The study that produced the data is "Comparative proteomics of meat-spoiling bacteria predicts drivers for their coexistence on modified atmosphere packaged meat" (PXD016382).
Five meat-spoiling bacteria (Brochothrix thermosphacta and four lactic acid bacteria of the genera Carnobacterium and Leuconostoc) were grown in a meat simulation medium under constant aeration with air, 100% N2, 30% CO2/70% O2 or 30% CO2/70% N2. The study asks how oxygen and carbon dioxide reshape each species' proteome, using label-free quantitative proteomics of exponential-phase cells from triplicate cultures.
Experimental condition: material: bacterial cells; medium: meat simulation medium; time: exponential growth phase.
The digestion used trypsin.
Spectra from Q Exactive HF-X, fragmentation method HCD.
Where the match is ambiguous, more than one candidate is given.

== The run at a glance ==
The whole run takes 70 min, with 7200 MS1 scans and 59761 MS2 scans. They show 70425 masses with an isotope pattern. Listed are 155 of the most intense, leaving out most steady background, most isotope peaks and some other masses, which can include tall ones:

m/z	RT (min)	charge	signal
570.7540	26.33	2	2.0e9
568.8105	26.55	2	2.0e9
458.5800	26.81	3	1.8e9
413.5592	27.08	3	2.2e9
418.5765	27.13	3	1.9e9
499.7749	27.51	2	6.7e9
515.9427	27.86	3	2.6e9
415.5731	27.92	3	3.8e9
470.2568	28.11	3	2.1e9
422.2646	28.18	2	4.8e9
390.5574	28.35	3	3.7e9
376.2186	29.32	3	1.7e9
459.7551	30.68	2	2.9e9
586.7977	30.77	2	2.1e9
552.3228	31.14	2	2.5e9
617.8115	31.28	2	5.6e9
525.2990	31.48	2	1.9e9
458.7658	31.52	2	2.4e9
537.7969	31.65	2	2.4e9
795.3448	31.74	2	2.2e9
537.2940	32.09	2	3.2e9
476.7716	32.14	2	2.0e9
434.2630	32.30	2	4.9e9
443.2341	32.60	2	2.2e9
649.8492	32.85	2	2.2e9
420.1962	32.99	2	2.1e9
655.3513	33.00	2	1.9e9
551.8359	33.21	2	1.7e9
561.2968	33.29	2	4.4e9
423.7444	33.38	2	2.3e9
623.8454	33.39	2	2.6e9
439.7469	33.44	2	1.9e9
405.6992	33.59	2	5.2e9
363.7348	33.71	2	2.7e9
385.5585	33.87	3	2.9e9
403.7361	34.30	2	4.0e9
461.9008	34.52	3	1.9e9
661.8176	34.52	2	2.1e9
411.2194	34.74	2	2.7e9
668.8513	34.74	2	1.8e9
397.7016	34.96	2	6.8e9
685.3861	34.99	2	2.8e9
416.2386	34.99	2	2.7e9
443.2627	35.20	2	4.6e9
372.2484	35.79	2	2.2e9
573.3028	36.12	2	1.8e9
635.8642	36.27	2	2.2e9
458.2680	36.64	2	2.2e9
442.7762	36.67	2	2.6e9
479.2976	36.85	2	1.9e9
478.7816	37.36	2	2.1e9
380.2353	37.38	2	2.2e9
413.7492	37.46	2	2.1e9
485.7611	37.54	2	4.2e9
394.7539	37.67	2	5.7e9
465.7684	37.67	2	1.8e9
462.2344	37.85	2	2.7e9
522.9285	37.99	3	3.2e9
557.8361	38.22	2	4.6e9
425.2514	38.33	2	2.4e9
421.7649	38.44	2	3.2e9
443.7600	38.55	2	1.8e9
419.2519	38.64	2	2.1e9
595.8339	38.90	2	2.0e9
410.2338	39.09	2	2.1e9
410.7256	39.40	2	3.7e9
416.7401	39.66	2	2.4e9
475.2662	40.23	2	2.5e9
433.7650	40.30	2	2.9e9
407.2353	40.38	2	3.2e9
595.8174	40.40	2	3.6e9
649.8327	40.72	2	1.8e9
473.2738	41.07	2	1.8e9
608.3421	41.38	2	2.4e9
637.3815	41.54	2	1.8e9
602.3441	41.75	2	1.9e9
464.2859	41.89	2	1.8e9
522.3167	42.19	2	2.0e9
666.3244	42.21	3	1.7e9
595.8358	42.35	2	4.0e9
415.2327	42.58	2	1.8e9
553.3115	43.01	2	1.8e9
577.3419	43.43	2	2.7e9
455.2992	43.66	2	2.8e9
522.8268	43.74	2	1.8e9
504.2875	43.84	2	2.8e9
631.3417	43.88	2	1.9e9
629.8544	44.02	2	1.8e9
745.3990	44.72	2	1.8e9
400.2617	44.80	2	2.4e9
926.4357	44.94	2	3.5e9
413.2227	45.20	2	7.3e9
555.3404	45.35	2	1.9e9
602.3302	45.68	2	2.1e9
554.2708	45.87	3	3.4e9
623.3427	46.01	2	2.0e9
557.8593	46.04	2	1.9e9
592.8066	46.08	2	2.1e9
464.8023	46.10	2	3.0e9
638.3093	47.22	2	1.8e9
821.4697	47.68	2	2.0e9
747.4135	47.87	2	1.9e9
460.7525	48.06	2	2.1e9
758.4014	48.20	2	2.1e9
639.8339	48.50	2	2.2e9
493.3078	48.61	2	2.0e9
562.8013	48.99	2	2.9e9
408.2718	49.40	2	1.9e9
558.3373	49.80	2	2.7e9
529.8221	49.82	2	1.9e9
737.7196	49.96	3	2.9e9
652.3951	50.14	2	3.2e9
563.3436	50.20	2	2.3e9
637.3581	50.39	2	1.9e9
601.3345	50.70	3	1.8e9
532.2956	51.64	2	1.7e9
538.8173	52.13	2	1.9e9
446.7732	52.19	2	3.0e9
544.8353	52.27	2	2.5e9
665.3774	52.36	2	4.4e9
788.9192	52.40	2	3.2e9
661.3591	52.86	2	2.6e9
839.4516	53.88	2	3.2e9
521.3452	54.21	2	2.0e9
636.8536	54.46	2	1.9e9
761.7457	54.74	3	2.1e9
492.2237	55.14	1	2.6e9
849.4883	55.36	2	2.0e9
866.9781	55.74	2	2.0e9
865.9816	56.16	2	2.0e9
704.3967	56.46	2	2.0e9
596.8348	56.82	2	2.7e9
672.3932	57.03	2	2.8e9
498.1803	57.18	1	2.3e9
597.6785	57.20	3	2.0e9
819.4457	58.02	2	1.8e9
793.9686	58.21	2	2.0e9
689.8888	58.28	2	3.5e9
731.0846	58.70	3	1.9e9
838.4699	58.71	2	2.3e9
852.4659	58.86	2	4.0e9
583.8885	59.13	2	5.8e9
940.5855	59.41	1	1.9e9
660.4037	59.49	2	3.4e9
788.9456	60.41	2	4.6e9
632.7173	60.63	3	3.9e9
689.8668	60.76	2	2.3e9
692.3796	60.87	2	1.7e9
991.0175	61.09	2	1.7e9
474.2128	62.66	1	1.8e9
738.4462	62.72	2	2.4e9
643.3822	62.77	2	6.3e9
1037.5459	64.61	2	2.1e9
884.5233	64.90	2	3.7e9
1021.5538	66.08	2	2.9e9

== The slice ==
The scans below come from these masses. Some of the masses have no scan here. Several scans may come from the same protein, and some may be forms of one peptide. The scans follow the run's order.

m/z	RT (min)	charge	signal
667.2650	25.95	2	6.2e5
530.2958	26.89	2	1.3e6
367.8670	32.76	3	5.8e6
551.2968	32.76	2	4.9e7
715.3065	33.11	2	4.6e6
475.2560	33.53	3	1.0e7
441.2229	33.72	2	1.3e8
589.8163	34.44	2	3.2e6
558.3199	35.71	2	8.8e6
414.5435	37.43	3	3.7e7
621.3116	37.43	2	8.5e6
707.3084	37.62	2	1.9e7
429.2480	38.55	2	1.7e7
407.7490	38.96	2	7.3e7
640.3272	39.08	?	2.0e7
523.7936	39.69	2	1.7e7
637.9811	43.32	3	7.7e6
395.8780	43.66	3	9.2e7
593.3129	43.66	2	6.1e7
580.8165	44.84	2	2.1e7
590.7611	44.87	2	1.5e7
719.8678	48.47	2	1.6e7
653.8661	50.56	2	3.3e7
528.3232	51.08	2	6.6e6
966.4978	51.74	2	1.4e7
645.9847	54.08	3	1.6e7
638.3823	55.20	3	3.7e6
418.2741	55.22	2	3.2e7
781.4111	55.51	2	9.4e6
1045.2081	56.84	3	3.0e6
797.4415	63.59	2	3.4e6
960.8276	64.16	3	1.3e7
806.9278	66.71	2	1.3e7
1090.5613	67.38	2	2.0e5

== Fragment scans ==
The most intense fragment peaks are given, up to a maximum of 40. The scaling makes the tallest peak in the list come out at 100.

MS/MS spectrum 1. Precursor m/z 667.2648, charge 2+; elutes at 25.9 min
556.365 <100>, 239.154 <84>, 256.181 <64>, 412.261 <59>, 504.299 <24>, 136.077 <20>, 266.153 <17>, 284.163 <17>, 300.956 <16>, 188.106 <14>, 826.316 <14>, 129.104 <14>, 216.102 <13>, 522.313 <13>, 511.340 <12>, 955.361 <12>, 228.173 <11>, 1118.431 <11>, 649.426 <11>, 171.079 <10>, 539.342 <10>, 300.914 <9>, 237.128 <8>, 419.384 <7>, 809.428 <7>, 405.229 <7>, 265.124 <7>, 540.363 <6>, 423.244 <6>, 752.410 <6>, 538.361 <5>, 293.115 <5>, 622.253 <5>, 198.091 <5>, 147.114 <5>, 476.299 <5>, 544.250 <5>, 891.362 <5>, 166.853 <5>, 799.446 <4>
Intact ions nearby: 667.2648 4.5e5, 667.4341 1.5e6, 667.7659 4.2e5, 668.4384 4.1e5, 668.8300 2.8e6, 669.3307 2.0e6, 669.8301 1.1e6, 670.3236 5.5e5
Peak assignments: 129.104: y1-H2O | 136.077: Y immonium | 147.114: y1 | 188.106: a2 | 198.091: b2-H2O | 216.102: b2 | 622.253: y5 | 826.316: y7 | 891.362: y8-CH4SO | 955.361: y8 | 1118.431: y9
Sequence: NTYEGM[+15.9949]DDMNK
Confidence in the match: likely
Other possibilities: NTYEGMDDM[+15.9949]NK (unlikely)
The doubt is over which residue is modified.
From: Fe/B12 periplasmic-binding domain-containing protein (CNY62_04545, A0A1D2LUY3)

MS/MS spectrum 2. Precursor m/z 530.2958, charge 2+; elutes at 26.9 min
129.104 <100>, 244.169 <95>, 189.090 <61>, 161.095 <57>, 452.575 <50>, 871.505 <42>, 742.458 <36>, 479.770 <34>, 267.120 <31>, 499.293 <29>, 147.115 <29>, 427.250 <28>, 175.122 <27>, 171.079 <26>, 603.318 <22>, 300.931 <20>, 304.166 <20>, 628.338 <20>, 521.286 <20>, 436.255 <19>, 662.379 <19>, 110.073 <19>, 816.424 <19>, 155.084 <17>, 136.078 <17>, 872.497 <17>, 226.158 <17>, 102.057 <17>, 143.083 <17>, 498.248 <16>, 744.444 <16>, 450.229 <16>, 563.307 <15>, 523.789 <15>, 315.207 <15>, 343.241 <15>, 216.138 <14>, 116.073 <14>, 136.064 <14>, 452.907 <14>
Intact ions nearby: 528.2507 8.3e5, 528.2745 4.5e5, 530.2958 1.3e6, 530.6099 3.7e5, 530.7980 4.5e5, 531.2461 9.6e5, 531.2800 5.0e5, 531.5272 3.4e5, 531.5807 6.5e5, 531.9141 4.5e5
Peak assignments: 102.057: E immonium | 129.104: y1-H2O | 147.115: y1 | 161.095: a2 | 171.079: b2-H2O | 189.090: b2 | 226.158: y2-H2O | 244.169: y2 | 343.241: y3 | 427.250: y8-H2O^2 | 436.255: y8^2 | 479.770: y9^2 | 521.286: p-H2O^2 | 742.458: y7 | 816.424: b8 | 871.505: y8
Sequence: TSEGDVKVPK
Confidence in the match: confident
From: Fe/B12 periplasmic-binding domain-containing protein (CNY62_04545, A0A1D2LUY3)

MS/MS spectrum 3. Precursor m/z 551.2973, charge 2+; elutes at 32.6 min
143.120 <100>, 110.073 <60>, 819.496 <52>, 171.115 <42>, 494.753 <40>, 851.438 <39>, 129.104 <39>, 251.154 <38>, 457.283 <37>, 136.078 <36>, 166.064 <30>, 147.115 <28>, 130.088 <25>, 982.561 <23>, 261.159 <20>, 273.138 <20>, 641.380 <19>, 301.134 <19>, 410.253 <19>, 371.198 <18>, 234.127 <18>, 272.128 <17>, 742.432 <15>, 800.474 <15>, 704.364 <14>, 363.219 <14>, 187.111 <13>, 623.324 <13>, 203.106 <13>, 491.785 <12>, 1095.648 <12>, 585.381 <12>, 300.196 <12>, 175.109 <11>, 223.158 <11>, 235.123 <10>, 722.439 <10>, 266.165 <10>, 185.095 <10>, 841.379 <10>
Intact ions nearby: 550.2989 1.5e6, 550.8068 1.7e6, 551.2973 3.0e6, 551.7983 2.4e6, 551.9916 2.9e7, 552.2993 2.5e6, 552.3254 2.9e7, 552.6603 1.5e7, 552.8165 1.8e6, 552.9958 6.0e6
Peak assignments: 110.073: H immonium | 129.104: y1-H2O | 130.088: y1-NH3 | 147.115: y1 | 223.158: a2 | 234.127: b4-H2O^2 | 251.154: b2 | 494.753: y8^2 | 704.364: y6 | 851.438: y7
Sequence: IHFSNNIEK
Confidence in the match: confident
From: Uncharacterized protein (CNY62_02905, A0A291BW23)

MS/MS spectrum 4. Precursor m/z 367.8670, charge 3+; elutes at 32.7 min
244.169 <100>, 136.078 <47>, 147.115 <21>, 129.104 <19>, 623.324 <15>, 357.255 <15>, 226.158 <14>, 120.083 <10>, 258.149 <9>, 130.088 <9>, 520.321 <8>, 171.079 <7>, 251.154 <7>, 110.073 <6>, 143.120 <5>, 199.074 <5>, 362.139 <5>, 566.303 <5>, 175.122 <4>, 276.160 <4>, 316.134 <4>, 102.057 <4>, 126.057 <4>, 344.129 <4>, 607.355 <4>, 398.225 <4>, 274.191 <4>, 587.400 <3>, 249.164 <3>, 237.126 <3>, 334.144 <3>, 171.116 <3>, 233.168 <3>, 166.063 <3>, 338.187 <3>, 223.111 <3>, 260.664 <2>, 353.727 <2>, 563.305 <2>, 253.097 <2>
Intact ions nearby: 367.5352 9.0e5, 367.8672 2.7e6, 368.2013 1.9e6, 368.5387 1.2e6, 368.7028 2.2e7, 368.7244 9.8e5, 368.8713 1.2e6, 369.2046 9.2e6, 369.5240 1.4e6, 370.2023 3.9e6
Peak assignments: 110.073: H immonium | 120.083: F immonium | 130.088: y1-NH3 | 147.115: y1 | 251.154: b2 | 258.149: y2-H2O | 276.160: y2 | 398.225: b3
Sequence: IHFSNNIEK
Confidence in the match: probable
From: Uncharacterized protein (CNY62_02905, A0A291BW23)

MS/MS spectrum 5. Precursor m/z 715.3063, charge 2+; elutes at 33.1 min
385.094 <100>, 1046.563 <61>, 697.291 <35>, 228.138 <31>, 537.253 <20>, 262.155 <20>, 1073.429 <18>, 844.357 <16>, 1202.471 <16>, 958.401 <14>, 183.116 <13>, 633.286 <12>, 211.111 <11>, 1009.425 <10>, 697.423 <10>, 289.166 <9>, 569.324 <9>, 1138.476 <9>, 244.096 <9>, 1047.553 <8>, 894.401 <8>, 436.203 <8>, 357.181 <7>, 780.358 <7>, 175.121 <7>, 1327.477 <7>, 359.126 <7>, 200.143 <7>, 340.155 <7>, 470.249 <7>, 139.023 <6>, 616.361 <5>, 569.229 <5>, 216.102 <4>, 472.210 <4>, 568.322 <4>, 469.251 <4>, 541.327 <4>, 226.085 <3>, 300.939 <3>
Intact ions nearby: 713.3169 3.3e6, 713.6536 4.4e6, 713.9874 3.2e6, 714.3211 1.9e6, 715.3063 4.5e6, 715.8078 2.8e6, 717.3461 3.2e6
Peak assignments: 175.121: y1 | 200.143: a2 | 211.111: b2-NH3 | 228.138: b2 | 289.166: y2 | 340.155: b3-NH3 | 357.181: b3 | 359.126: internal-NED | 436.203: y3 | 472.210: b4 | 537.253: y4 | 569.229: b5-NH3 | 633.286: y5-CH4SO | 697.291: y5 | 780.358: y6-CH4SO | 844.357: y6 | 894.401: y7-CH4SO | 958.401: y7 | 1009.425: y8-CH4SO | 1073.429: y8 | 1138.476: y9-CH4SO | 1202.471: y9
Sequence: LNEDNFC[+57.0215]TM[+15.9949]NR
Confidence in the match: confident
From: Uncharacterized protein (CNY62_02905, A0A291BW23)

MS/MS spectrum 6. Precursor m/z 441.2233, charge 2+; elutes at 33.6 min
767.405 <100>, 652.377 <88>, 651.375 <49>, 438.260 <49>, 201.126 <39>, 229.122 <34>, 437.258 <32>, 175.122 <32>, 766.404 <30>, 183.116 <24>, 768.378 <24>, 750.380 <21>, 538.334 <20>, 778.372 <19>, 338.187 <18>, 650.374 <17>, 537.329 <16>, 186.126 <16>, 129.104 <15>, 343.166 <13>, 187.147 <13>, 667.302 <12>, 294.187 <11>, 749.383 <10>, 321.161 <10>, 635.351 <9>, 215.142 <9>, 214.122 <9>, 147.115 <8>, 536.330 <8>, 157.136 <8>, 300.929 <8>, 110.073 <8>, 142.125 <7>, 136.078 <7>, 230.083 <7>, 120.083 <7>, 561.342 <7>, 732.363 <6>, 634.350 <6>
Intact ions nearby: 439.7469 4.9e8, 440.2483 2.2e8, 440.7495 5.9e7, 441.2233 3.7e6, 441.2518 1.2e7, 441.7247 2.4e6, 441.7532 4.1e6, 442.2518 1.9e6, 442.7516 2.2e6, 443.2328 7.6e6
Peak assignments: 120.083: F immonium | 147.115: y1 | 187.147: a2 | 215.142: b2 | 294.187: y2 | 667.302: y5
Sequence: LTEDEFK
Confidence in the match: likely
From: Putative sulfur transferase (yqhL, A0A2X0QVP0), if the peptide is right

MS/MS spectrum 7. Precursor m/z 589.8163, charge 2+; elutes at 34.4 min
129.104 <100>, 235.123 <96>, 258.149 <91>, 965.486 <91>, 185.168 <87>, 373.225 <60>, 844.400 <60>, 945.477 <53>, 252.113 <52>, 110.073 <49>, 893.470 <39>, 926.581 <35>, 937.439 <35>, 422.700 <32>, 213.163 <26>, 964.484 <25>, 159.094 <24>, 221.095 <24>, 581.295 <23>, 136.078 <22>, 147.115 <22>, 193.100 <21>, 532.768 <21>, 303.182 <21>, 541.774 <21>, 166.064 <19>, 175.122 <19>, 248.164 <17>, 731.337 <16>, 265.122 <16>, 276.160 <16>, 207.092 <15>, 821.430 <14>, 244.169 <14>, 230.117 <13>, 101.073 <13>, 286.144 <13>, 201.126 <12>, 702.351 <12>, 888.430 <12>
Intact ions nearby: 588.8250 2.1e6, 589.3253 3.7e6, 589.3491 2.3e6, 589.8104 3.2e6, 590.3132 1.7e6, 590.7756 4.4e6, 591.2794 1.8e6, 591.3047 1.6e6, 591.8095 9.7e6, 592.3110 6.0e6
Peak assignments: 147.115: y1 | 258.149: y2-H2O | 276.160: y2 | 581.295: p-NH3^2 | 937.439: y8
Sequence: IKNGFDIDEK
Confidence in the match: probable
From: Uncharacterized protein (CNY62_02905, A0A291BW23)

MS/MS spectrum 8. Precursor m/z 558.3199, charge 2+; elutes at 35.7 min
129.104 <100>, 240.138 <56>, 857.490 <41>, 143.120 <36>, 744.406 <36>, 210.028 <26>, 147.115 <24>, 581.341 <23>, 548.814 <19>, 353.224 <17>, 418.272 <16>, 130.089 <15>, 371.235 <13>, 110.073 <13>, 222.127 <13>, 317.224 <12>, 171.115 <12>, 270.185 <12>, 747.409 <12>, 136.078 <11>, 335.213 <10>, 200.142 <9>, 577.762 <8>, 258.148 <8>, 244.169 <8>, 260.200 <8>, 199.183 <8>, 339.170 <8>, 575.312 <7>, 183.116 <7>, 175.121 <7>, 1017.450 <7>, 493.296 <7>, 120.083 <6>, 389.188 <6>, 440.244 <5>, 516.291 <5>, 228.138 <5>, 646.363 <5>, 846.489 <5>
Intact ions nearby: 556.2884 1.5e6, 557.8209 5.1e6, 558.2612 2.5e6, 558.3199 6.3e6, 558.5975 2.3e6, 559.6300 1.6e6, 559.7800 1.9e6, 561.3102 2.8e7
Peak assignments: 129.104: y1-H2O | 130.089: y1-NH3 | 136.078: Y immonium | 143.120: internal-GI-CO | 147.115: y1 | 171.115: internal-GI | 240.138: b2-H2O | 258.148: b2 | 260.200: y2 | 317.224: y3 | 353.224: b3-H2O | 371.235: b3 | 418.272: y4 | 493.296: y8^2 | 516.291: b4-H2O | 548.814: p-H2O^2 | 581.341: y5 | 744.406: y6 | 857.490: y7
Sequence: EKLYYTGIK as its M+1 isotope
Confidence in the match: confident
From: Uncharacterized protein (CNY62_02905, A0A291BW23)

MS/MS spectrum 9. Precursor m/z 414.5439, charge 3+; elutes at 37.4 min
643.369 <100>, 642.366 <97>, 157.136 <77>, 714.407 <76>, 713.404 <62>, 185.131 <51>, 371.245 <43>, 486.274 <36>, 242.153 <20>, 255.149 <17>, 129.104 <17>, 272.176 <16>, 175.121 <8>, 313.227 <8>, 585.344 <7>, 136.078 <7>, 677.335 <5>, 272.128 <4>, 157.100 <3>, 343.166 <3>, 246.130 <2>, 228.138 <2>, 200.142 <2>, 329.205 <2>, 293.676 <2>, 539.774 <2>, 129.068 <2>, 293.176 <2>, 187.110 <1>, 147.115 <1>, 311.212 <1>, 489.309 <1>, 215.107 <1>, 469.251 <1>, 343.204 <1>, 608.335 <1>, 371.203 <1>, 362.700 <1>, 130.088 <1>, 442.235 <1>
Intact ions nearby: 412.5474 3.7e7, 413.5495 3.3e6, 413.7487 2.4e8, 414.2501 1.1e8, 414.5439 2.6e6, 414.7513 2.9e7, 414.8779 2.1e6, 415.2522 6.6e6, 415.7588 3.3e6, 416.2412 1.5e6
Peak assignments: 136.078: Y immonium | 175.121: y1 | 539.774: y8^2 | 677.335: y5
Sequence: YC[+57.0215]IKPEFER
Confidence in the match: probable
From: Uncharacterized protein (CNY62_02905, A0A291BW23)

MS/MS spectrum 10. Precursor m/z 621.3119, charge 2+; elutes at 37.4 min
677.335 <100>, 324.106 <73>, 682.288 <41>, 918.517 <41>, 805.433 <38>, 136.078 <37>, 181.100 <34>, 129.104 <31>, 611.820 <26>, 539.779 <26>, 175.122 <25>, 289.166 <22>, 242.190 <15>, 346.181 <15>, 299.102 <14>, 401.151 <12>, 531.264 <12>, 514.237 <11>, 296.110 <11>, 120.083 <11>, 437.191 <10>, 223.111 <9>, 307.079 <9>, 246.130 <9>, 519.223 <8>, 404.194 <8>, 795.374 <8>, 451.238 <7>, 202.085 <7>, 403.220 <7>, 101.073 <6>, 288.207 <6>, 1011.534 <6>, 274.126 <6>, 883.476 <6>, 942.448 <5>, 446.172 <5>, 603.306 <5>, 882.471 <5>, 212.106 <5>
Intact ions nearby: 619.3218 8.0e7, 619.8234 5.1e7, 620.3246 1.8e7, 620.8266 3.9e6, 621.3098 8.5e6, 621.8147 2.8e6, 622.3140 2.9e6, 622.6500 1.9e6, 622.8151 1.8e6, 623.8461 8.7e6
Same neutral mass as scan 9, in a different charge state and at about the same time. The peaks in common include scan 9's y1, y5 and y8^2.
Peak assignments: 120.083: F immonium | 136.078: Y immonium | 175.122: y1 | 242.190: internal-IK | 246.130: internal-C[+57.0215]I-CO | 274.126: internal-C[+57.0215]I | 296.110: a2 | 324.106: b2 | 403.220: y6^2 | 437.191: b3 | 451.238: y3 | 531.264: y8-NH3^2 | 539.779: y8^2 | 677.335: y5 | 805.433: y6 | 918.517: y7
Sequence: YC[+57.0215]IKPEFER
Confidence in the match: confident
From: Uncharacterized protein (CNY62_02905, A0A291BW23)

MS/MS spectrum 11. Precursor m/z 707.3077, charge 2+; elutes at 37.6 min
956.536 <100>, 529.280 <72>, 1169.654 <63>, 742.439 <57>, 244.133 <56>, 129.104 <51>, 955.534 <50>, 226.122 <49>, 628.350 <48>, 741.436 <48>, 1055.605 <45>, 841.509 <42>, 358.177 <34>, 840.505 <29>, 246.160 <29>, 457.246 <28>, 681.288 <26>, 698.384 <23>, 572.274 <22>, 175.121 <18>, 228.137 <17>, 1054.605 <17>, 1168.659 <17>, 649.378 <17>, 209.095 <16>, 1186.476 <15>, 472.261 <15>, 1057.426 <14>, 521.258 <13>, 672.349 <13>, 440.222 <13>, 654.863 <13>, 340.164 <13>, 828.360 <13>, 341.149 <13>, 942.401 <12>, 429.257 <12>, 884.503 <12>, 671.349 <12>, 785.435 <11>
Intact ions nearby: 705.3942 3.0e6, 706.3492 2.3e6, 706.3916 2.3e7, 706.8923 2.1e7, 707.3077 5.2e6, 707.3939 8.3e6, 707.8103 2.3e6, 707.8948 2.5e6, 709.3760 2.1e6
Against scan 5, this peptide measures about 16.00 Da lighter. Recurring here: that scan's b2 and y1. Shifted by that mass: that scan's y4 to 521.258, y5 to 681.288, y6 to 828.360, y7 to 942.401, y8 to 1057.426.
Peak assignments: 175.121: y1 | 228.137: b2 | 341.149: y5^2 | 521.258: y4 | 681.288: y5 | 828.360: y6 | 942.401: y7 | 1057.426: y8 | 1186.476: y9
Sequence: LNEDNFC[+57.0215]TMNR
Confidence in the match: probable
From: Uncharacterized protein (CNY62_02905, A0A291BW23)
Apparently also in the isolation window: DKNVDVIVGPEAR (2+, m/z 706.39): 244.133: b2 | 246.160: y2 | 358.177: b3 | 457.246: b4 | 472.261: y4 | 529.280: y5 | 572.274: b5 | 628.350: y6 | 671.349: b6 | 741.436: y7 | 840.505: y8 | 955.534: y9 | 1054.605: y10

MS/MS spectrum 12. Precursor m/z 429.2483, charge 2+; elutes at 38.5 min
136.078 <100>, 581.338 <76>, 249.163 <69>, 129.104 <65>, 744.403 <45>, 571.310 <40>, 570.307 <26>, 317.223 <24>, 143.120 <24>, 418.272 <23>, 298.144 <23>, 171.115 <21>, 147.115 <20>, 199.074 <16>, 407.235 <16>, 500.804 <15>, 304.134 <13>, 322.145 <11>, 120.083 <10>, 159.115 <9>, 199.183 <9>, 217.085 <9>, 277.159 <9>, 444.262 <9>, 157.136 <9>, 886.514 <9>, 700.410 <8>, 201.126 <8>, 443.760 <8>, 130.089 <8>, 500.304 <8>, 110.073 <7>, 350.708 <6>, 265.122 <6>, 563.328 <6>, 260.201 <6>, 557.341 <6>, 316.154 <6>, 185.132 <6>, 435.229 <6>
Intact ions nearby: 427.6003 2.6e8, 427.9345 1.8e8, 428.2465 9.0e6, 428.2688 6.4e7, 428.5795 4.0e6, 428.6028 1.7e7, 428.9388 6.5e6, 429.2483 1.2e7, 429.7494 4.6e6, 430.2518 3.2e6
Peak assignments: 129.104: y1-H2O | 130.089: y1-NH3 | 136.078: Y immonium | 143.120: internal-GI-CO | 147.115: y1 | 171.115: internal-GI | 201.126: y4-NH3^2 | 249.163: a2 | 260.201: y2 | 265.122: internal-YT | 277.159: b2 | 304.134: internal-YTG-H2O | 317.223: y3 | 322.145: internal-YTG | 418.272: y4 | 435.229: internal-YTGI | 563.328: y5-H2O | 581.338: y5 | 744.403: y6
Sequence: LYYTGIK
Confidence in the match: confident
From: Uncharacterized protein (CNY62_02905, A0A291BW23)

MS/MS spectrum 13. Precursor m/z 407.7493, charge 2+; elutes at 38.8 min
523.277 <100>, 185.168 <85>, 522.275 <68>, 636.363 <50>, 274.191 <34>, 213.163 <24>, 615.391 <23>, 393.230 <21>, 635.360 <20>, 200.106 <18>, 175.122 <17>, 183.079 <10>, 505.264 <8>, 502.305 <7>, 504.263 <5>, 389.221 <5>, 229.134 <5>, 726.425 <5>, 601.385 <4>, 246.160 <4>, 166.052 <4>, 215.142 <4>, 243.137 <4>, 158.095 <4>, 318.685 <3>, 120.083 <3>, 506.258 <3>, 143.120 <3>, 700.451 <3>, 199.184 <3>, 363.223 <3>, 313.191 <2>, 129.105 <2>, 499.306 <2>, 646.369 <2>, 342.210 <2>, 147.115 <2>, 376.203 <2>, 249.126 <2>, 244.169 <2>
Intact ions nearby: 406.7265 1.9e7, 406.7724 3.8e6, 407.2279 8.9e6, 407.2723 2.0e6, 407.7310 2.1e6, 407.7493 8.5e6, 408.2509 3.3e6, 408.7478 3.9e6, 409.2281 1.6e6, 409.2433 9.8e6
Peak assignments: 158.095: y1-NH3 | 175.122: y1 | 183.079: b2-NH3 | 200.106: b2 | 274.191: y2 | 313.191: b3 | 342.210: internal-LID | 363.223: y6-H2O^2 | 389.221: y3 | 502.305: y4 | 615.391: y5 | 726.425: y6-NH3
Sequence: AQLIDVR
Confidence in the match: confident
From: Putative sulfur transferase (yqhL, A0A2X0QVP0)

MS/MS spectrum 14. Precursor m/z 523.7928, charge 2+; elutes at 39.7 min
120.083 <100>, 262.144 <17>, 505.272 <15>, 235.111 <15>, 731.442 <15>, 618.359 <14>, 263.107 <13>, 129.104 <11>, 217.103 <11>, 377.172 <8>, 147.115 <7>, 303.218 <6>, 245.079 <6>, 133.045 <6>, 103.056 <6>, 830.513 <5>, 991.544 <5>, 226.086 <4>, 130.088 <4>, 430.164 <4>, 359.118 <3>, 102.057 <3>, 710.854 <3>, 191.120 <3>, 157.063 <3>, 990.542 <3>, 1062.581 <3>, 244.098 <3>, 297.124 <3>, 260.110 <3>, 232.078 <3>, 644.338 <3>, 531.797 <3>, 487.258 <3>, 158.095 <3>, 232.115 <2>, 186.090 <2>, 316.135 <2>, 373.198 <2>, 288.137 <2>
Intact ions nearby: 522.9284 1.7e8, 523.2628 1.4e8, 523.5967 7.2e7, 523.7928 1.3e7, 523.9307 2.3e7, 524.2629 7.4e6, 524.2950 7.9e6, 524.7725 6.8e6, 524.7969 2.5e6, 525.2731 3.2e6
Peak assignments: 158.095: y1-NH3 | 288.137: a2 | 303.218: y2 | 316.135: b2 | 487.258: y4-H2O | 505.272: y4 | 618.359: y5 | 731.442: y6
Sequence: EWLISDKR
Confidence in the match: confident
From: Uncharacterized protein (CNY62_02905, A0A291BW23)

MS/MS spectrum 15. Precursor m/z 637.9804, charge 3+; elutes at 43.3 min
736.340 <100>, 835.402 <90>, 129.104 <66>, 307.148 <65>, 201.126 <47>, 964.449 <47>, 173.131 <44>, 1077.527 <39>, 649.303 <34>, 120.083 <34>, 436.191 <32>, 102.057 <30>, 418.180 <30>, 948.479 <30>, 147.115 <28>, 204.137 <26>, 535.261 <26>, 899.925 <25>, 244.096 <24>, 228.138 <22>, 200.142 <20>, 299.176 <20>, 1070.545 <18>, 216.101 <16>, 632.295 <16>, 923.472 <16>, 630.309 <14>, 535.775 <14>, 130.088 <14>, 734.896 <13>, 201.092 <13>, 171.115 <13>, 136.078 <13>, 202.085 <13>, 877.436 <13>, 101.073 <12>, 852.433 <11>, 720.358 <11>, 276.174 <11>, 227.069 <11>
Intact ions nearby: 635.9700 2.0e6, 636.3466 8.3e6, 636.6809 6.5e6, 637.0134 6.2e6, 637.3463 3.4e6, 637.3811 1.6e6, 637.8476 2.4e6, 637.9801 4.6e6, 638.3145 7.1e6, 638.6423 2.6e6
Peak assignments: 102.057: E immonium | 120.083: F immonium | 129.104: y1-H2O | 130.088: y1-NH3 | 147.115: y1 | 173.131: a2 | 201.126: b2 | 202.085: internal-SN | 276.174: internal-FK | 307.148: y2 | 418.180: y3-H2O | 436.191: y3 | 535.261: y4 | 649.303: y5 | 736.340: y6 | 835.402: y7 | 899.925: y15^2 | 948.479: b8 | 964.449: y8 | 1077.527: b9
Sequence: ISDFKDEIEVSNVEC[+57.0215]K
Confidence in the match: confident
From: Uncharacterized protein (CNY62_02905, A0A291BW23)

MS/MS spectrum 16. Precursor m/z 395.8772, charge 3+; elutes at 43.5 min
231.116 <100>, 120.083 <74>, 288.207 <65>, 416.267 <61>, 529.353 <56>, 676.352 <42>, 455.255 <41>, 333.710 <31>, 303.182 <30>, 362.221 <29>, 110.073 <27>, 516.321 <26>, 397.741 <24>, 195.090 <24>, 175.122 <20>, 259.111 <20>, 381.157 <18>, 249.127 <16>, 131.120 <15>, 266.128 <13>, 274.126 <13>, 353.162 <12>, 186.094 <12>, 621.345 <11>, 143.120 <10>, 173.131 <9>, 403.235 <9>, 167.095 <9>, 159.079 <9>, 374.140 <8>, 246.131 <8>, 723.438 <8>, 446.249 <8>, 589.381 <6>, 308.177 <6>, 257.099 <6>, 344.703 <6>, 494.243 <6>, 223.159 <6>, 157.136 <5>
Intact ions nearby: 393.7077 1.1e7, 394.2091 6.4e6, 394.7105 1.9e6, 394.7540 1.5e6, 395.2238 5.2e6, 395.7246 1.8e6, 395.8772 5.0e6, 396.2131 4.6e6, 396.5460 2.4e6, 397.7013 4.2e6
Peak assignments: 110.073: H immonium | 120.083: F immonium | 167.095: internal-GH-CO | 175.122: y1 | 195.090: internal-GH | 249.127: a2 | 259.111: b2-H2O | 266.128: internal-AGH | 303.182: y3 | 308.177: internal-GHI | 333.710: y6^2 | 362.221: y7^2 | 374.140: b3-H2O | 381.157: internal-DAGH | 397.741: y8^2 | 416.267: y4 | 446.249: y9-H2O^2 | 455.255: y9^2 | 529.353: y5 | 723.438: y7
Sequence: EFDAGHILGAR
Confidence in the match: confident
From: Putative sulfur transferase (yqhL, A0A2X0QVP0)

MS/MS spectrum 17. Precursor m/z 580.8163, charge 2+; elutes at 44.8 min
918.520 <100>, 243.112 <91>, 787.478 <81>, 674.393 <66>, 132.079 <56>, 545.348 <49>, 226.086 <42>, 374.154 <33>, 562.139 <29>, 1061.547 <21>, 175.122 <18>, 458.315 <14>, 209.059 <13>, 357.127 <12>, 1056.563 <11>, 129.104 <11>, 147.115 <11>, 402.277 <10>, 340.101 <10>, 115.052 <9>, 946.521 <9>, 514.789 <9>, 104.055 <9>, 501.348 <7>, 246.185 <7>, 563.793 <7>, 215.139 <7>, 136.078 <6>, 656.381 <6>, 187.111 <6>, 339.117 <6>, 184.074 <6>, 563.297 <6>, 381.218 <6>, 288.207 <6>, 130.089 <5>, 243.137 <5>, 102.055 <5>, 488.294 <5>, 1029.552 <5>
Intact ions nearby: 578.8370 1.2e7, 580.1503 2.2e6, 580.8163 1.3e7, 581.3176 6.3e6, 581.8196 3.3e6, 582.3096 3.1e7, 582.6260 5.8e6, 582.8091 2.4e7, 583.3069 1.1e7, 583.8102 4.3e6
Peak assignments: 102.055: E immonium | 104.055: M immonium | 175.122: y1 | 226.086: b2-NH3 | 243.112: b2 | 243.137: internal-LE | 288.207: y2 | 357.127: b3-NH3 | 374.154: b3 | 458.315: y4 | 514.789: y9-H2O^2 | 545.348: y5 | 656.381: y6-H2O | 674.393: y6 | 787.478: y7 | 918.520: y8 | 1029.552: y9-NH3
Sequence: NQMLESGLIR
Confidence in the match: confident
From: Uncharacterized protein (CNY62_02905, A0A291BW23)

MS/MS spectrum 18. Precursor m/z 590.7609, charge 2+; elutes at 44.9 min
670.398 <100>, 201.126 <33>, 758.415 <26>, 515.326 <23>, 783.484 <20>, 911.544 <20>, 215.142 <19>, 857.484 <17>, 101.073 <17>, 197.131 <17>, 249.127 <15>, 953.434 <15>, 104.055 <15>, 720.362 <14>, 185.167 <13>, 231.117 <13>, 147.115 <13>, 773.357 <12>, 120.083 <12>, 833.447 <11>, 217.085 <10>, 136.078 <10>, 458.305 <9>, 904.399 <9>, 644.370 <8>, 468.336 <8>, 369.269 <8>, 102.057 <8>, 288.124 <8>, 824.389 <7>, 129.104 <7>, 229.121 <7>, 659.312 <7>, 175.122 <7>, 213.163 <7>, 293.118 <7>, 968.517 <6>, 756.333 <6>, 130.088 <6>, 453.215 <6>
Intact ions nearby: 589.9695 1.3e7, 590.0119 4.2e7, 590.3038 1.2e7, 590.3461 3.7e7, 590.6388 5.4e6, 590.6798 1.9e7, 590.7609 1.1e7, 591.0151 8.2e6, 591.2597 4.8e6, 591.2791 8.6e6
Peak assignments: 102.057: a1 | 104.055: M immonium | 120.083: F immonium | 130.088: y1-NH3 | 136.078: Y immonium | 147.115: y1 | 249.127: a2 | 659.312: y5 | 756.333: y6-NH3 | 773.357: y6 | 904.399: y7
Sequence: EFMNSDFYK
Confidence in the match: confident
From: Uncharacterized protein (CNY62_02905, A0A291BW23)

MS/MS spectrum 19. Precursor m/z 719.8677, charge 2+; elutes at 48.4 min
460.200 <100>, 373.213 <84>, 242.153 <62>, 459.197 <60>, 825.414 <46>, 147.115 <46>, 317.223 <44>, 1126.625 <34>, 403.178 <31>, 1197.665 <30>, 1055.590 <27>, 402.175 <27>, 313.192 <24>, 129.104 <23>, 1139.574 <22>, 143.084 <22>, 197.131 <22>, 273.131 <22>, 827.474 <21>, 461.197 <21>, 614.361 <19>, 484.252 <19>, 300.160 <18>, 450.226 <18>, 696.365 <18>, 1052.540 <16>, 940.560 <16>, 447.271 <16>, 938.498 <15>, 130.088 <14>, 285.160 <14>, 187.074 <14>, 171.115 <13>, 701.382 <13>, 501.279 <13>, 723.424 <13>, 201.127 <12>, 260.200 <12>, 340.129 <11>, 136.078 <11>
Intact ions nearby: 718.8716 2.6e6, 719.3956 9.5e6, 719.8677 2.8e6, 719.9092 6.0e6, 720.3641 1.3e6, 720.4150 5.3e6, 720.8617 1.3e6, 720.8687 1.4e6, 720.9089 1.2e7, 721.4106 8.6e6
Peak assignments: 129.104: y1-H2O | 130.088: y1-NH3 | 147.115: y1 | 187.074: b2 | 300.160: b3 | 450.226: y4 | 696.365: y6 | 825.414: y7 | 938.498: y8 | 1052.540: y9 | 1139.574: y10
Sequence: ADLSNIEFVDTSK
Confidence in the match: confident
From: Uncharacterized protein (CNY62_02905, A0A291BW23)

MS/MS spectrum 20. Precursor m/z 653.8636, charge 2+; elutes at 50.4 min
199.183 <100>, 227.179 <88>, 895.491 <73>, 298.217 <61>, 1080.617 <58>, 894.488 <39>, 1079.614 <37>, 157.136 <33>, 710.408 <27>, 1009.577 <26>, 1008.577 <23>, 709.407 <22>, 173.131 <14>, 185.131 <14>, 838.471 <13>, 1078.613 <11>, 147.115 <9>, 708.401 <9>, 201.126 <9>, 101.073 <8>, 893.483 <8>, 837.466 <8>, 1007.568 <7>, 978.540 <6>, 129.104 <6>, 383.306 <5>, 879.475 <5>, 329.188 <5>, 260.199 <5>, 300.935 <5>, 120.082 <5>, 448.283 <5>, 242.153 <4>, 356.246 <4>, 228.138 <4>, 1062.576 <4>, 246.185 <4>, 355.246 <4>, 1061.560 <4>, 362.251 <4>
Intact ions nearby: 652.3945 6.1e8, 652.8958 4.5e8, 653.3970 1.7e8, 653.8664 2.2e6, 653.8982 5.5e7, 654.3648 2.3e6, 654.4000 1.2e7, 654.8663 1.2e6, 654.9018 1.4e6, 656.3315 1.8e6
Peak assignments: 101.073: Q immonium | 129.104: y1-H2O | 147.115: y1 | 173.131: a2 | 201.126: b2 | 260.199: y2 | 329.188: b3 | 879.475: y7 | 978.540: y8
Sequence: SLQVNIYNDLK
Confidence in the match: probable
From: Uncharacterized protein (CNY62_02905, A0A291BW23)
Apparently also in the isolation window: LIAIGGAPYSTLK (2+, m/z 652.39): 227.179: b2 | 298.217: b3 | 448.283: y4 | 708.401: y6 | 893.483: y9

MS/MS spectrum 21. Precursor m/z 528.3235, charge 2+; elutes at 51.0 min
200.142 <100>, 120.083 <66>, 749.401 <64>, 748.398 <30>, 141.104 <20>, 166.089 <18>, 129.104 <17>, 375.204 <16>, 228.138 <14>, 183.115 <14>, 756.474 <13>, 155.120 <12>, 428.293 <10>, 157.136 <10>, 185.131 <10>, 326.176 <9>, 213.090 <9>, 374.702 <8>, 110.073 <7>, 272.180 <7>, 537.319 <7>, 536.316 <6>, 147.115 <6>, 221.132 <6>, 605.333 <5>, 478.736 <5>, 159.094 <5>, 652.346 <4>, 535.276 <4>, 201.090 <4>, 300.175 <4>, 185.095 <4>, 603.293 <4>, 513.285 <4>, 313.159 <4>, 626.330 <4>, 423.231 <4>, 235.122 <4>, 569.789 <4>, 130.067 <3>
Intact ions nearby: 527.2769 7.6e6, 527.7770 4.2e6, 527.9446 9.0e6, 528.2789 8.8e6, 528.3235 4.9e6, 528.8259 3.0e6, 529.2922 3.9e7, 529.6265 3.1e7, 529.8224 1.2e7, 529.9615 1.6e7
Peak assignments: 147.115: y1 | 159.094: W immonium | 272.180: a2 | 300.175: b2 | 428.293: y4 | 756.474: y7
Sequence: IWTNLPAIK
Confidence in the match: probable
From: Fe/B12 periplasmic-binding domain-containing protein (CNY62_04545, A0A1D2LUY3)

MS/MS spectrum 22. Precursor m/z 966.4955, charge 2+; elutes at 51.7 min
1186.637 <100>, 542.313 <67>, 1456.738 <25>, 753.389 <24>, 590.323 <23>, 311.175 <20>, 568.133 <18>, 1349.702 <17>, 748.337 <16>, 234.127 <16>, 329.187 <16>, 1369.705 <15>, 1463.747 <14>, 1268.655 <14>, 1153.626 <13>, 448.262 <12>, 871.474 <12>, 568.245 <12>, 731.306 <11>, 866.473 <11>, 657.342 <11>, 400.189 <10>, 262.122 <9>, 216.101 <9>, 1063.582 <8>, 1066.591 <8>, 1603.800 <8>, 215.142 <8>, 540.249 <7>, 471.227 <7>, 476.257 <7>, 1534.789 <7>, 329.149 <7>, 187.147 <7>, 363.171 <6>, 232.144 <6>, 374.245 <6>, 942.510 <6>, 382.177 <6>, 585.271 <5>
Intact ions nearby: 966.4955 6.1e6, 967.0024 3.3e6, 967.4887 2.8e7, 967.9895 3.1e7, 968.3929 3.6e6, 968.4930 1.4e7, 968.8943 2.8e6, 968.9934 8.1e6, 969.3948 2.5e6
Peak assignments: 187.147: a2 | 215.142: b2 | 311.175: b3-H2O | 329.187: b3 | 363.171: internal-TNF | 374.245: y3 | 448.262: a4 | 476.257: b4 | 590.323: y5 | 753.389: y6 | 866.473: y7 | 1066.591: y9 | 1153.626: y10 | 1268.655: y11 | 1369.705: y12 | 1456.738: y13 | 1603.800: y14
Sequence: ITNFSTDSVTLYSENLK
Confidence in the match: confident
From: Uncharacterized protein (CNY62_02905, A0A291BW23)
Apparently also in the isolation window: AGAEAANYPFATIDPNVGR (2+, m/z 967.49): 232.144: y2 | 329.149: b4 | 400.189: b5 | 471.227: b6 | 542.313: y5 | 585.271: b7 | 657.342: y6 | 748.337: b8 | 871.474: y8 | 942.510: y9 | 1186.637: y11 | 1349.702: y12 | 1463.747: y13 | 1534.789: y14

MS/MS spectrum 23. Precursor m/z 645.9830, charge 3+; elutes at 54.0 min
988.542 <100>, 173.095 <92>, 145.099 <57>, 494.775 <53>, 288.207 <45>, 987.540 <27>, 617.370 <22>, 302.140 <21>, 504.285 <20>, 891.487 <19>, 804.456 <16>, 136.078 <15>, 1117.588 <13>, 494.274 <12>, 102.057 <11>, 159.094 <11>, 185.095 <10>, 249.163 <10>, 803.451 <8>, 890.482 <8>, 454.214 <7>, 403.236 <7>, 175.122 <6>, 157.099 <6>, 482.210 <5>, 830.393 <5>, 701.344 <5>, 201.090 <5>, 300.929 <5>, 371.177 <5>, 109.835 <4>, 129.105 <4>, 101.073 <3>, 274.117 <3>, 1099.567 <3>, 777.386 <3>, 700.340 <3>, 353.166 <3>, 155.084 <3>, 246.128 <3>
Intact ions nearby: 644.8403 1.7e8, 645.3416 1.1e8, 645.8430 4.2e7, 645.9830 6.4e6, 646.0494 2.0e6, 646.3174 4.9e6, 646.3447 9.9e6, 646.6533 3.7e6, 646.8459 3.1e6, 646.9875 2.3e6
Peak assignments: 136.078: Y immonium | 159.094: W immonium | 249.163: a2 | 777.386: y6 | 830.393: y13^2
Sequence: YLGVWDYYVETEDRK
Confidence in the match: possible
From: Uncharacterized protein (CNY62_02905, A0A291BW23), if the peptide is right

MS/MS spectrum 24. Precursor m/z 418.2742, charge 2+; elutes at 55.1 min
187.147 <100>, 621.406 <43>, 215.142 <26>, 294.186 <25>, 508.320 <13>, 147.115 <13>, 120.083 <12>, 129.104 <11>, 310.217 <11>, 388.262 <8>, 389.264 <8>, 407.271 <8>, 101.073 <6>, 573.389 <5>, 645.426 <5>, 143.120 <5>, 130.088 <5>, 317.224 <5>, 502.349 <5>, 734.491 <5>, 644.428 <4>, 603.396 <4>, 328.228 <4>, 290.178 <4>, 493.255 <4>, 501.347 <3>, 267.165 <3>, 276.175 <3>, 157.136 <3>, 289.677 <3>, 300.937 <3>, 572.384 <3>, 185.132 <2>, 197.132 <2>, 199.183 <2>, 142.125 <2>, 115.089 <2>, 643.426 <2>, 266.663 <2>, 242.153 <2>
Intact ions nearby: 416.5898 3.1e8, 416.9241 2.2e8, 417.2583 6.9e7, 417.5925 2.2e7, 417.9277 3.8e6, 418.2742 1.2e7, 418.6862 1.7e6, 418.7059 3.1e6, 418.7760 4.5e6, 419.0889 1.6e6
Peak assignments: 120.083: F immonium | 129.104: y1-H2O | 130.088: y1-NH3 | 147.115: y1 | 187.147: a2 | 197.132: b2-H2O | 215.142: b2 | 276.175: y2-H2O | 294.186: y2 | 310.217: b3-H2O | 328.228: b3 | 407.271: y3 | 508.320: y4 | 603.396: y5-H2O | 621.406: y5 | 734.491: y6
Sequence: TLLTIFK
Confidence in the match: confident
From: Uncharacterized protein (CNY62_02905, A0A291BW23)

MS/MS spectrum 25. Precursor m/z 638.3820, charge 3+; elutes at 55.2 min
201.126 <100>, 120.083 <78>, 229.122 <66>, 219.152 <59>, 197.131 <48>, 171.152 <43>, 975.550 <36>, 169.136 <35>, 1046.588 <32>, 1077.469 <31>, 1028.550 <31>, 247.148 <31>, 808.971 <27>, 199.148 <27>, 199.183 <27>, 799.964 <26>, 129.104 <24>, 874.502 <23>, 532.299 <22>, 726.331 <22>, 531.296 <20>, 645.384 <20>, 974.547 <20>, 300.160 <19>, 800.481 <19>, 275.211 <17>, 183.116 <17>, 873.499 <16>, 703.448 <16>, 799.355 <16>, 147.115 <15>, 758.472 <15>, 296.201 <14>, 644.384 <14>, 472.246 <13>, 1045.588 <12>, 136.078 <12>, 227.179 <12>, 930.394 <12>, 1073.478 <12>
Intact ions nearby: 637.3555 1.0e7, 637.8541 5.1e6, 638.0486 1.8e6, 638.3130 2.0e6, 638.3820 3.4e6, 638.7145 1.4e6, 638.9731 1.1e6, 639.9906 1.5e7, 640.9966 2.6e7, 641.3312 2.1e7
Peak assignments: -
Sequence: no confident match

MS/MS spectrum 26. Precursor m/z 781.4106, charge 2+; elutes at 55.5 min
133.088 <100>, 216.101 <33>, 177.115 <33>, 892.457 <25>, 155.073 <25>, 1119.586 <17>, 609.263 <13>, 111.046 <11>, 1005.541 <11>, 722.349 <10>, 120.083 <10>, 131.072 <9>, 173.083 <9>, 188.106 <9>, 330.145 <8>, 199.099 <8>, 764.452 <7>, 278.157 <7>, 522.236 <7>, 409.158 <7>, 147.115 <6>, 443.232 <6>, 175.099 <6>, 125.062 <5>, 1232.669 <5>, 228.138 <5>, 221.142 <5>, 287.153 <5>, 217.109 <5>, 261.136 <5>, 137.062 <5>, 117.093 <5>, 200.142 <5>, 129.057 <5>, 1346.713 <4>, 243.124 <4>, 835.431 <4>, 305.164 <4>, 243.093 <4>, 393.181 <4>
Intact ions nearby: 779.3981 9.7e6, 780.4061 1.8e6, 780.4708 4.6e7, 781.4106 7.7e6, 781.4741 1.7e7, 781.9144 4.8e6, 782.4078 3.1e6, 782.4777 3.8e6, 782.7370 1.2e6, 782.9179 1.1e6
Peak assignments: 147.115: y1 | 188.106: a2 | 216.101: b2 | 278.157: y2 | 330.145: b3 | 393.181: y3 | 443.232: b4 | 609.263: y5 | 722.349: y6 | 835.431: y7 | 892.457: y8 | 1005.541: y9 | 1119.586: y10 | 1232.669: y11 | 1346.713: y12
Sequence: NTNLNLGLLSEDMK
Confidence in the match: confident
From: Uncharacterized protein (CNY62_02905, A0A291BW23)

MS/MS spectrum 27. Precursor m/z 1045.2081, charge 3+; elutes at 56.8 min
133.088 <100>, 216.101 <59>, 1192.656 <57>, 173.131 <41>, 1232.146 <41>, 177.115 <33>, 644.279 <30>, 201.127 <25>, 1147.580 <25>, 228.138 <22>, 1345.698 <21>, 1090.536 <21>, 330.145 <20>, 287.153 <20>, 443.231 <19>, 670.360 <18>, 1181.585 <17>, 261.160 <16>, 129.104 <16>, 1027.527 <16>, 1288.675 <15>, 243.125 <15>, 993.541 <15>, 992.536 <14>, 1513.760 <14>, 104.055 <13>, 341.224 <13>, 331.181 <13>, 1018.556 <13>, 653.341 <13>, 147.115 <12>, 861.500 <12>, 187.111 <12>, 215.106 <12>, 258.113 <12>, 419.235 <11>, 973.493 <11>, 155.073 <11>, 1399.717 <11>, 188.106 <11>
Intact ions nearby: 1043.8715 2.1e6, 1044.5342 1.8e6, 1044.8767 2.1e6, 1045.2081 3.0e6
Peak assignments: 104.055: M immonium | 129.104: y1-H2O | 147.115: y1 | 188.106: a2 | 216.101: b2 | 261.160: y2 | 330.145: b3 | 341.224: internal-LNL | 443.231: b4 | 670.360: b6 | 973.493: y17-H2O^2 | 1090.536: y19^2 | 1288.675: y23^2 | 1345.698: y24^2
Sequence: NTNLNLGLLSEDMKVDELDSSIINKDNK as its M+1 isotope
Confidence in the match: probable
From: Uncharacterized protein (CNY62_02905, A0A291BW23)

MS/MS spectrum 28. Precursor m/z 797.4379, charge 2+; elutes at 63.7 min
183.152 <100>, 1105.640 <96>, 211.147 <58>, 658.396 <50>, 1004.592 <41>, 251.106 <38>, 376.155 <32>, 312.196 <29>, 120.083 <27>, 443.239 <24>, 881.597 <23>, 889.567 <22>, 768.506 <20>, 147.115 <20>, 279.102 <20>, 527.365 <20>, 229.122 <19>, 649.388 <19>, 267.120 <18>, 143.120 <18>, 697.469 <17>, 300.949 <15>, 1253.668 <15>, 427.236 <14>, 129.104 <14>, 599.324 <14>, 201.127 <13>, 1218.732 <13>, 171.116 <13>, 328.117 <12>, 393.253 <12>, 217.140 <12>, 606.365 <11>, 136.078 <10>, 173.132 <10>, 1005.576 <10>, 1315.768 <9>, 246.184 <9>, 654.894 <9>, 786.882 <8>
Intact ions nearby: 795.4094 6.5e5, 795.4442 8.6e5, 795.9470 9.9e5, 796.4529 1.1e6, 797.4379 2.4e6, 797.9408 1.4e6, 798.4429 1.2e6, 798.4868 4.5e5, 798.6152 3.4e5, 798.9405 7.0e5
Peak assignments: 120.083: F immonium | 129.104: y1-H2O | 136.078: Y immonium | 143.120: internal-GL-CO | 147.115: y1 | 171.116: internal-GL | 183.152: internal-PI-CO | 211.147: internal-PI | 246.184: y2 | 251.106: a2 | 279.102: b2 | 312.196: internal-PIT | 376.155: b3 | 393.253: y3 | 606.365: y5 | 649.388: y12-H2O^2 | 658.396: y12^2 | 889.567: y8 | 1004.592: y9 | 1105.640: y10 | 1218.732: y11 | 1315.768: y12
Sequence: DYPITN[+0.9840]GLINVFVK
Confidence in the match: confident
From: Uncharacterized protein (CNY62_02905, A0A291BW23)

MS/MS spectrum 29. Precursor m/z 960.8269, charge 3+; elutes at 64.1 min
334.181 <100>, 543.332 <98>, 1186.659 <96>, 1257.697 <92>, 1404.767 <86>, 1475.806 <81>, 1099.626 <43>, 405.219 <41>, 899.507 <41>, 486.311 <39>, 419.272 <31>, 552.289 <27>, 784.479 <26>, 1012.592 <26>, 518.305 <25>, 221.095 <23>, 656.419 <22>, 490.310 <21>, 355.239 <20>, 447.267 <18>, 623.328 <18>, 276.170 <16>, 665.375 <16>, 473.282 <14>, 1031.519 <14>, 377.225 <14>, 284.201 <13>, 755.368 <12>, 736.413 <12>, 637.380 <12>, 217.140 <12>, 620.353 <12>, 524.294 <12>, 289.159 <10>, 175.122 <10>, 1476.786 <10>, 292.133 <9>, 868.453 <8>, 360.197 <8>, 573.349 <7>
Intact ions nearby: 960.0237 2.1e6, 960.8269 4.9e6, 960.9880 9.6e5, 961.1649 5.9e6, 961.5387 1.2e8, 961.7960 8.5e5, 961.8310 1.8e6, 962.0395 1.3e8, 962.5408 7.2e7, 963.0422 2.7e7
Peak assignments: 217.140: a2 | 755.368: y6 | 868.453: y7 | 1031.519: y8
Sequence: MLSFSTNEIDKEIEVLYLSEQTYK
Confidence in the match: possible
From: Uncharacterized protein (CNY62_02905, A0A291BW23), if the peptide is right

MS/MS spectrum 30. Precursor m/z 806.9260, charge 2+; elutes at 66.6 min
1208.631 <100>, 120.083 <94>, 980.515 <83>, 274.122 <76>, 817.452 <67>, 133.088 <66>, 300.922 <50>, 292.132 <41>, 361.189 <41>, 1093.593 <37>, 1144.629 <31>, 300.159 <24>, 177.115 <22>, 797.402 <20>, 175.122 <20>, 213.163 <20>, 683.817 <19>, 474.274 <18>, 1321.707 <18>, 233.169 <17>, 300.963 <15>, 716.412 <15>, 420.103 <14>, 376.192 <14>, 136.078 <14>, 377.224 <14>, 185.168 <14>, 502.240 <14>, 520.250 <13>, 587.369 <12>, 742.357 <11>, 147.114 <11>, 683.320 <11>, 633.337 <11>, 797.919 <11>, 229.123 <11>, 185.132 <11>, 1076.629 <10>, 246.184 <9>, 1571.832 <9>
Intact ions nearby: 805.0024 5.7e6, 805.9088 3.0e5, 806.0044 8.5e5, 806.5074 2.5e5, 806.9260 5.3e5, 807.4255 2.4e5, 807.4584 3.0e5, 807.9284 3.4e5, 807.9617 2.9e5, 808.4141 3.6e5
Peak assignments: 120.083: F immonium | 136.078: Y immonium | 175.122: y1 | 229.123: internal-ID | 274.122: b3-H2O | 292.132: b3 | 300.159: internal-LGE | 361.189: y3 | 376.192: internal-FID | 474.274: y4 | 502.240: b5-H2O | 520.250: b5 | 587.369: y5 | 633.337: b6 | 716.412: y6 | 797.919: p-H2O^2 | 817.452: y7 | 980.515: y8 | 1093.593: y9 | 1208.631: y10 | 1321.707: y11
Sequence: GSFIDLYTELLGER
Confidence in the match: confident
From: Uncharacterized protein (CNY62_02905, A0A291BW23)

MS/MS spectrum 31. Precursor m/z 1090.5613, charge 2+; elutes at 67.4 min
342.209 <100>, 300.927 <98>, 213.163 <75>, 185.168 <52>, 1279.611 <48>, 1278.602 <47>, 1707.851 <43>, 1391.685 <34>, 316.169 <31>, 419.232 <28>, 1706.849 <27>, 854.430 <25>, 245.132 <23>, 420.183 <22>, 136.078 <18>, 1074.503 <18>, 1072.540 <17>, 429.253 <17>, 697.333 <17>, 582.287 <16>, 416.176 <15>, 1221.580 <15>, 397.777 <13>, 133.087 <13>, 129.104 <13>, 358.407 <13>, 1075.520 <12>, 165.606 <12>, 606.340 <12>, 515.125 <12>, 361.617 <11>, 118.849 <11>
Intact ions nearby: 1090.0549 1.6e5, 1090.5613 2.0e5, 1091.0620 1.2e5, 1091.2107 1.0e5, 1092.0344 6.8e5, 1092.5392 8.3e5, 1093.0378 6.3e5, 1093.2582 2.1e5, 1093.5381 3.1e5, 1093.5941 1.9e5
Peak assignments: 129.104: y1-H2O | 136.078: Y immonium | 185.168: a2 | 213.163: b2 | 419.232: y4 | 429.253: internal-PFAL | 582.287: y5 | 1074.503: y9 | 1221.580: y10 | 1278.602: y11 | 1279.611: y11 13C | 1391.685: y12 | 1706.849: y15 | 1707.851: y15 13C
Sequence: LVEMPFALGFYTDLYSANK as its M+1 isotope
Confidence in the match: probable
From: Fe/B12 periplasmic-binding domain-containing protein (CNY62_04545, A0A1D2LUY3)

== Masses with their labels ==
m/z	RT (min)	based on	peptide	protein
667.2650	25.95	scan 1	NTYEGM[+15.9949]DDMNK (site uncertain)	Fe/B12 periplasmic-binding domain-containing protein (A0A1D2LUY3)
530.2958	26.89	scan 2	TSEGDVKVPK	Fe/B12 periplasmic-binding domain-containing protein (A0A1D2LUY3)
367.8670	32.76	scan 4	IHFSNNIEK	Uncharacterized protein (A0A291BW23)
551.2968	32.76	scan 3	IHFSNNIEK	Uncharacterized protein (A0A291BW23)
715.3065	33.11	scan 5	LNEDNFC[+57.0215]TM[+15.9949]NR	Uncharacterized protein (A0A291BW23)
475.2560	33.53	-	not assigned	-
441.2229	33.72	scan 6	LTEDEFK (uncertain)	yqhL, if the peptide is right
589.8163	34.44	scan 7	IKNGFDIDEK	Uncharacterized protein (A0A291BW23)
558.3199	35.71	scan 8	EKLYYTGIK as its M+1 isotope	Uncharacterized protein (A0A291BW23)
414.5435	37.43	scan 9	YC[+57.0215]IKPEFER	Uncharacterized protein (A0A291BW23)
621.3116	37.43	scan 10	YC[+57.0215]IKPEFER	Uncharacterized protein (A0A291BW23)
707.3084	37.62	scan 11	LNEDNFC[+57.0215]TMNR	Uncharacterized protein (A0A291BW23)
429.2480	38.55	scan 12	LYYTGIK	Uncharacterized protein (A0A291BW23)
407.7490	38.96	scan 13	AQLIDVR	yqhL
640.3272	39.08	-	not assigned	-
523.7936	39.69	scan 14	EWLISDKR	Uncharacterized protein (A0A291BW23)
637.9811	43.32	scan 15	ISDFKDEIEVSNVEC[+57.0215]K	Uncharacterized protein (A0A291BW23)
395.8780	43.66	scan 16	EFDAGHILGAR	yqhL
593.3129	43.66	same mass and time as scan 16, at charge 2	EFDAGHILGAR	yqhL
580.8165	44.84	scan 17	NQMLESGLIR	Uncharacterized protein (A0A291BW23)
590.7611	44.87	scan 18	EFMNSDFYK	Uncharacterized protein (A0A291BW23)
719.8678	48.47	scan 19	ADLSNIEFVDTSK	Uncharacterized protein (A0A291BW23)
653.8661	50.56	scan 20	SLQVNIYNDLK	Uncharacterized protein (A0A291BW23)
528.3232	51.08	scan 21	IWTNLPAIK	Fe/B12 periplasmic-binding domain-containing protein (A0A1D2LUY3)
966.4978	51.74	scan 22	ITNFSTDSVTLYSENLK	Uncharacterized protein (A0A291BW23)
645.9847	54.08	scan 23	YLGVWDYYVETEDRK (uncertain)	Uncharacterized protein (A0A291BW23), if the peptide is right
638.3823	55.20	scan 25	not assigned	-
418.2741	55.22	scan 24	TLLTIFK	Uncharacterized protein (A0A291BW23)
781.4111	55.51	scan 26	NTNLNLGLLSEDMK	Uncharacterized protein (A0A291BW23)
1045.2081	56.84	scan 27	NTNLNLGLLSEDMKVDELDSSIINKDNK as its M+1 isotope	Uncharacterized protein (A0A291BW23)
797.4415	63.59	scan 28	DYPITN[+0.9840]GLINVFVK	Uncharacterized protein (A0A291BW23)
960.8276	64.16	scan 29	MLSFSTNEIDKEIEVLYLSEQTYK (uncertain)	Uncharacterized protein (A0A291BW23), if the peptide is right
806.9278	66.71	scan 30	GSFIDLYTELLGER	Uncharacterized protein (A0A291BW23)
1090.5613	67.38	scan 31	LVEMPFALGFYTDLYSANK as its M+1 isotope	Fe/B12 periplasmic-binding domain-containing protein (A0A1D2LUY3)

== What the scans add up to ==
- Scans 1, 2, 21 and 31: 4 peptides of Fe/B12 periplasmic-binding domain-containing protein (CNY62_04545, A0A1D2LUY3). These scans cover residues 43-52, 253-263, 266-274 and 278-296 of its 310 residues.
- Scans 3, 4, 5, 7, 8, 9, 10, 11, 12, 14, 15, 17, 18, 19, 20, 22, 24, 26, 27, 28 and 30: 18 peptides of Uncharacterized protein (CNY62_02905, A0A291BW23). These scans cover residues 72-80, 88-101, 105-115, 156-164, 234-249, 462-472, 512-546, 608-616, 631-647, 924-933, 957-973, 1013-1025, 1071-1084 and 1099-1108 of its 1141 residues. Scans 23 and 29 may belong here too.
- Scans 13 and 16: 2 peptides of Putative sulfur transferase (yqhL, A0A2X0QVP0). These scans cover residues 44-50 and 54-64 of its 126 residues. Scan 6 may belong here too.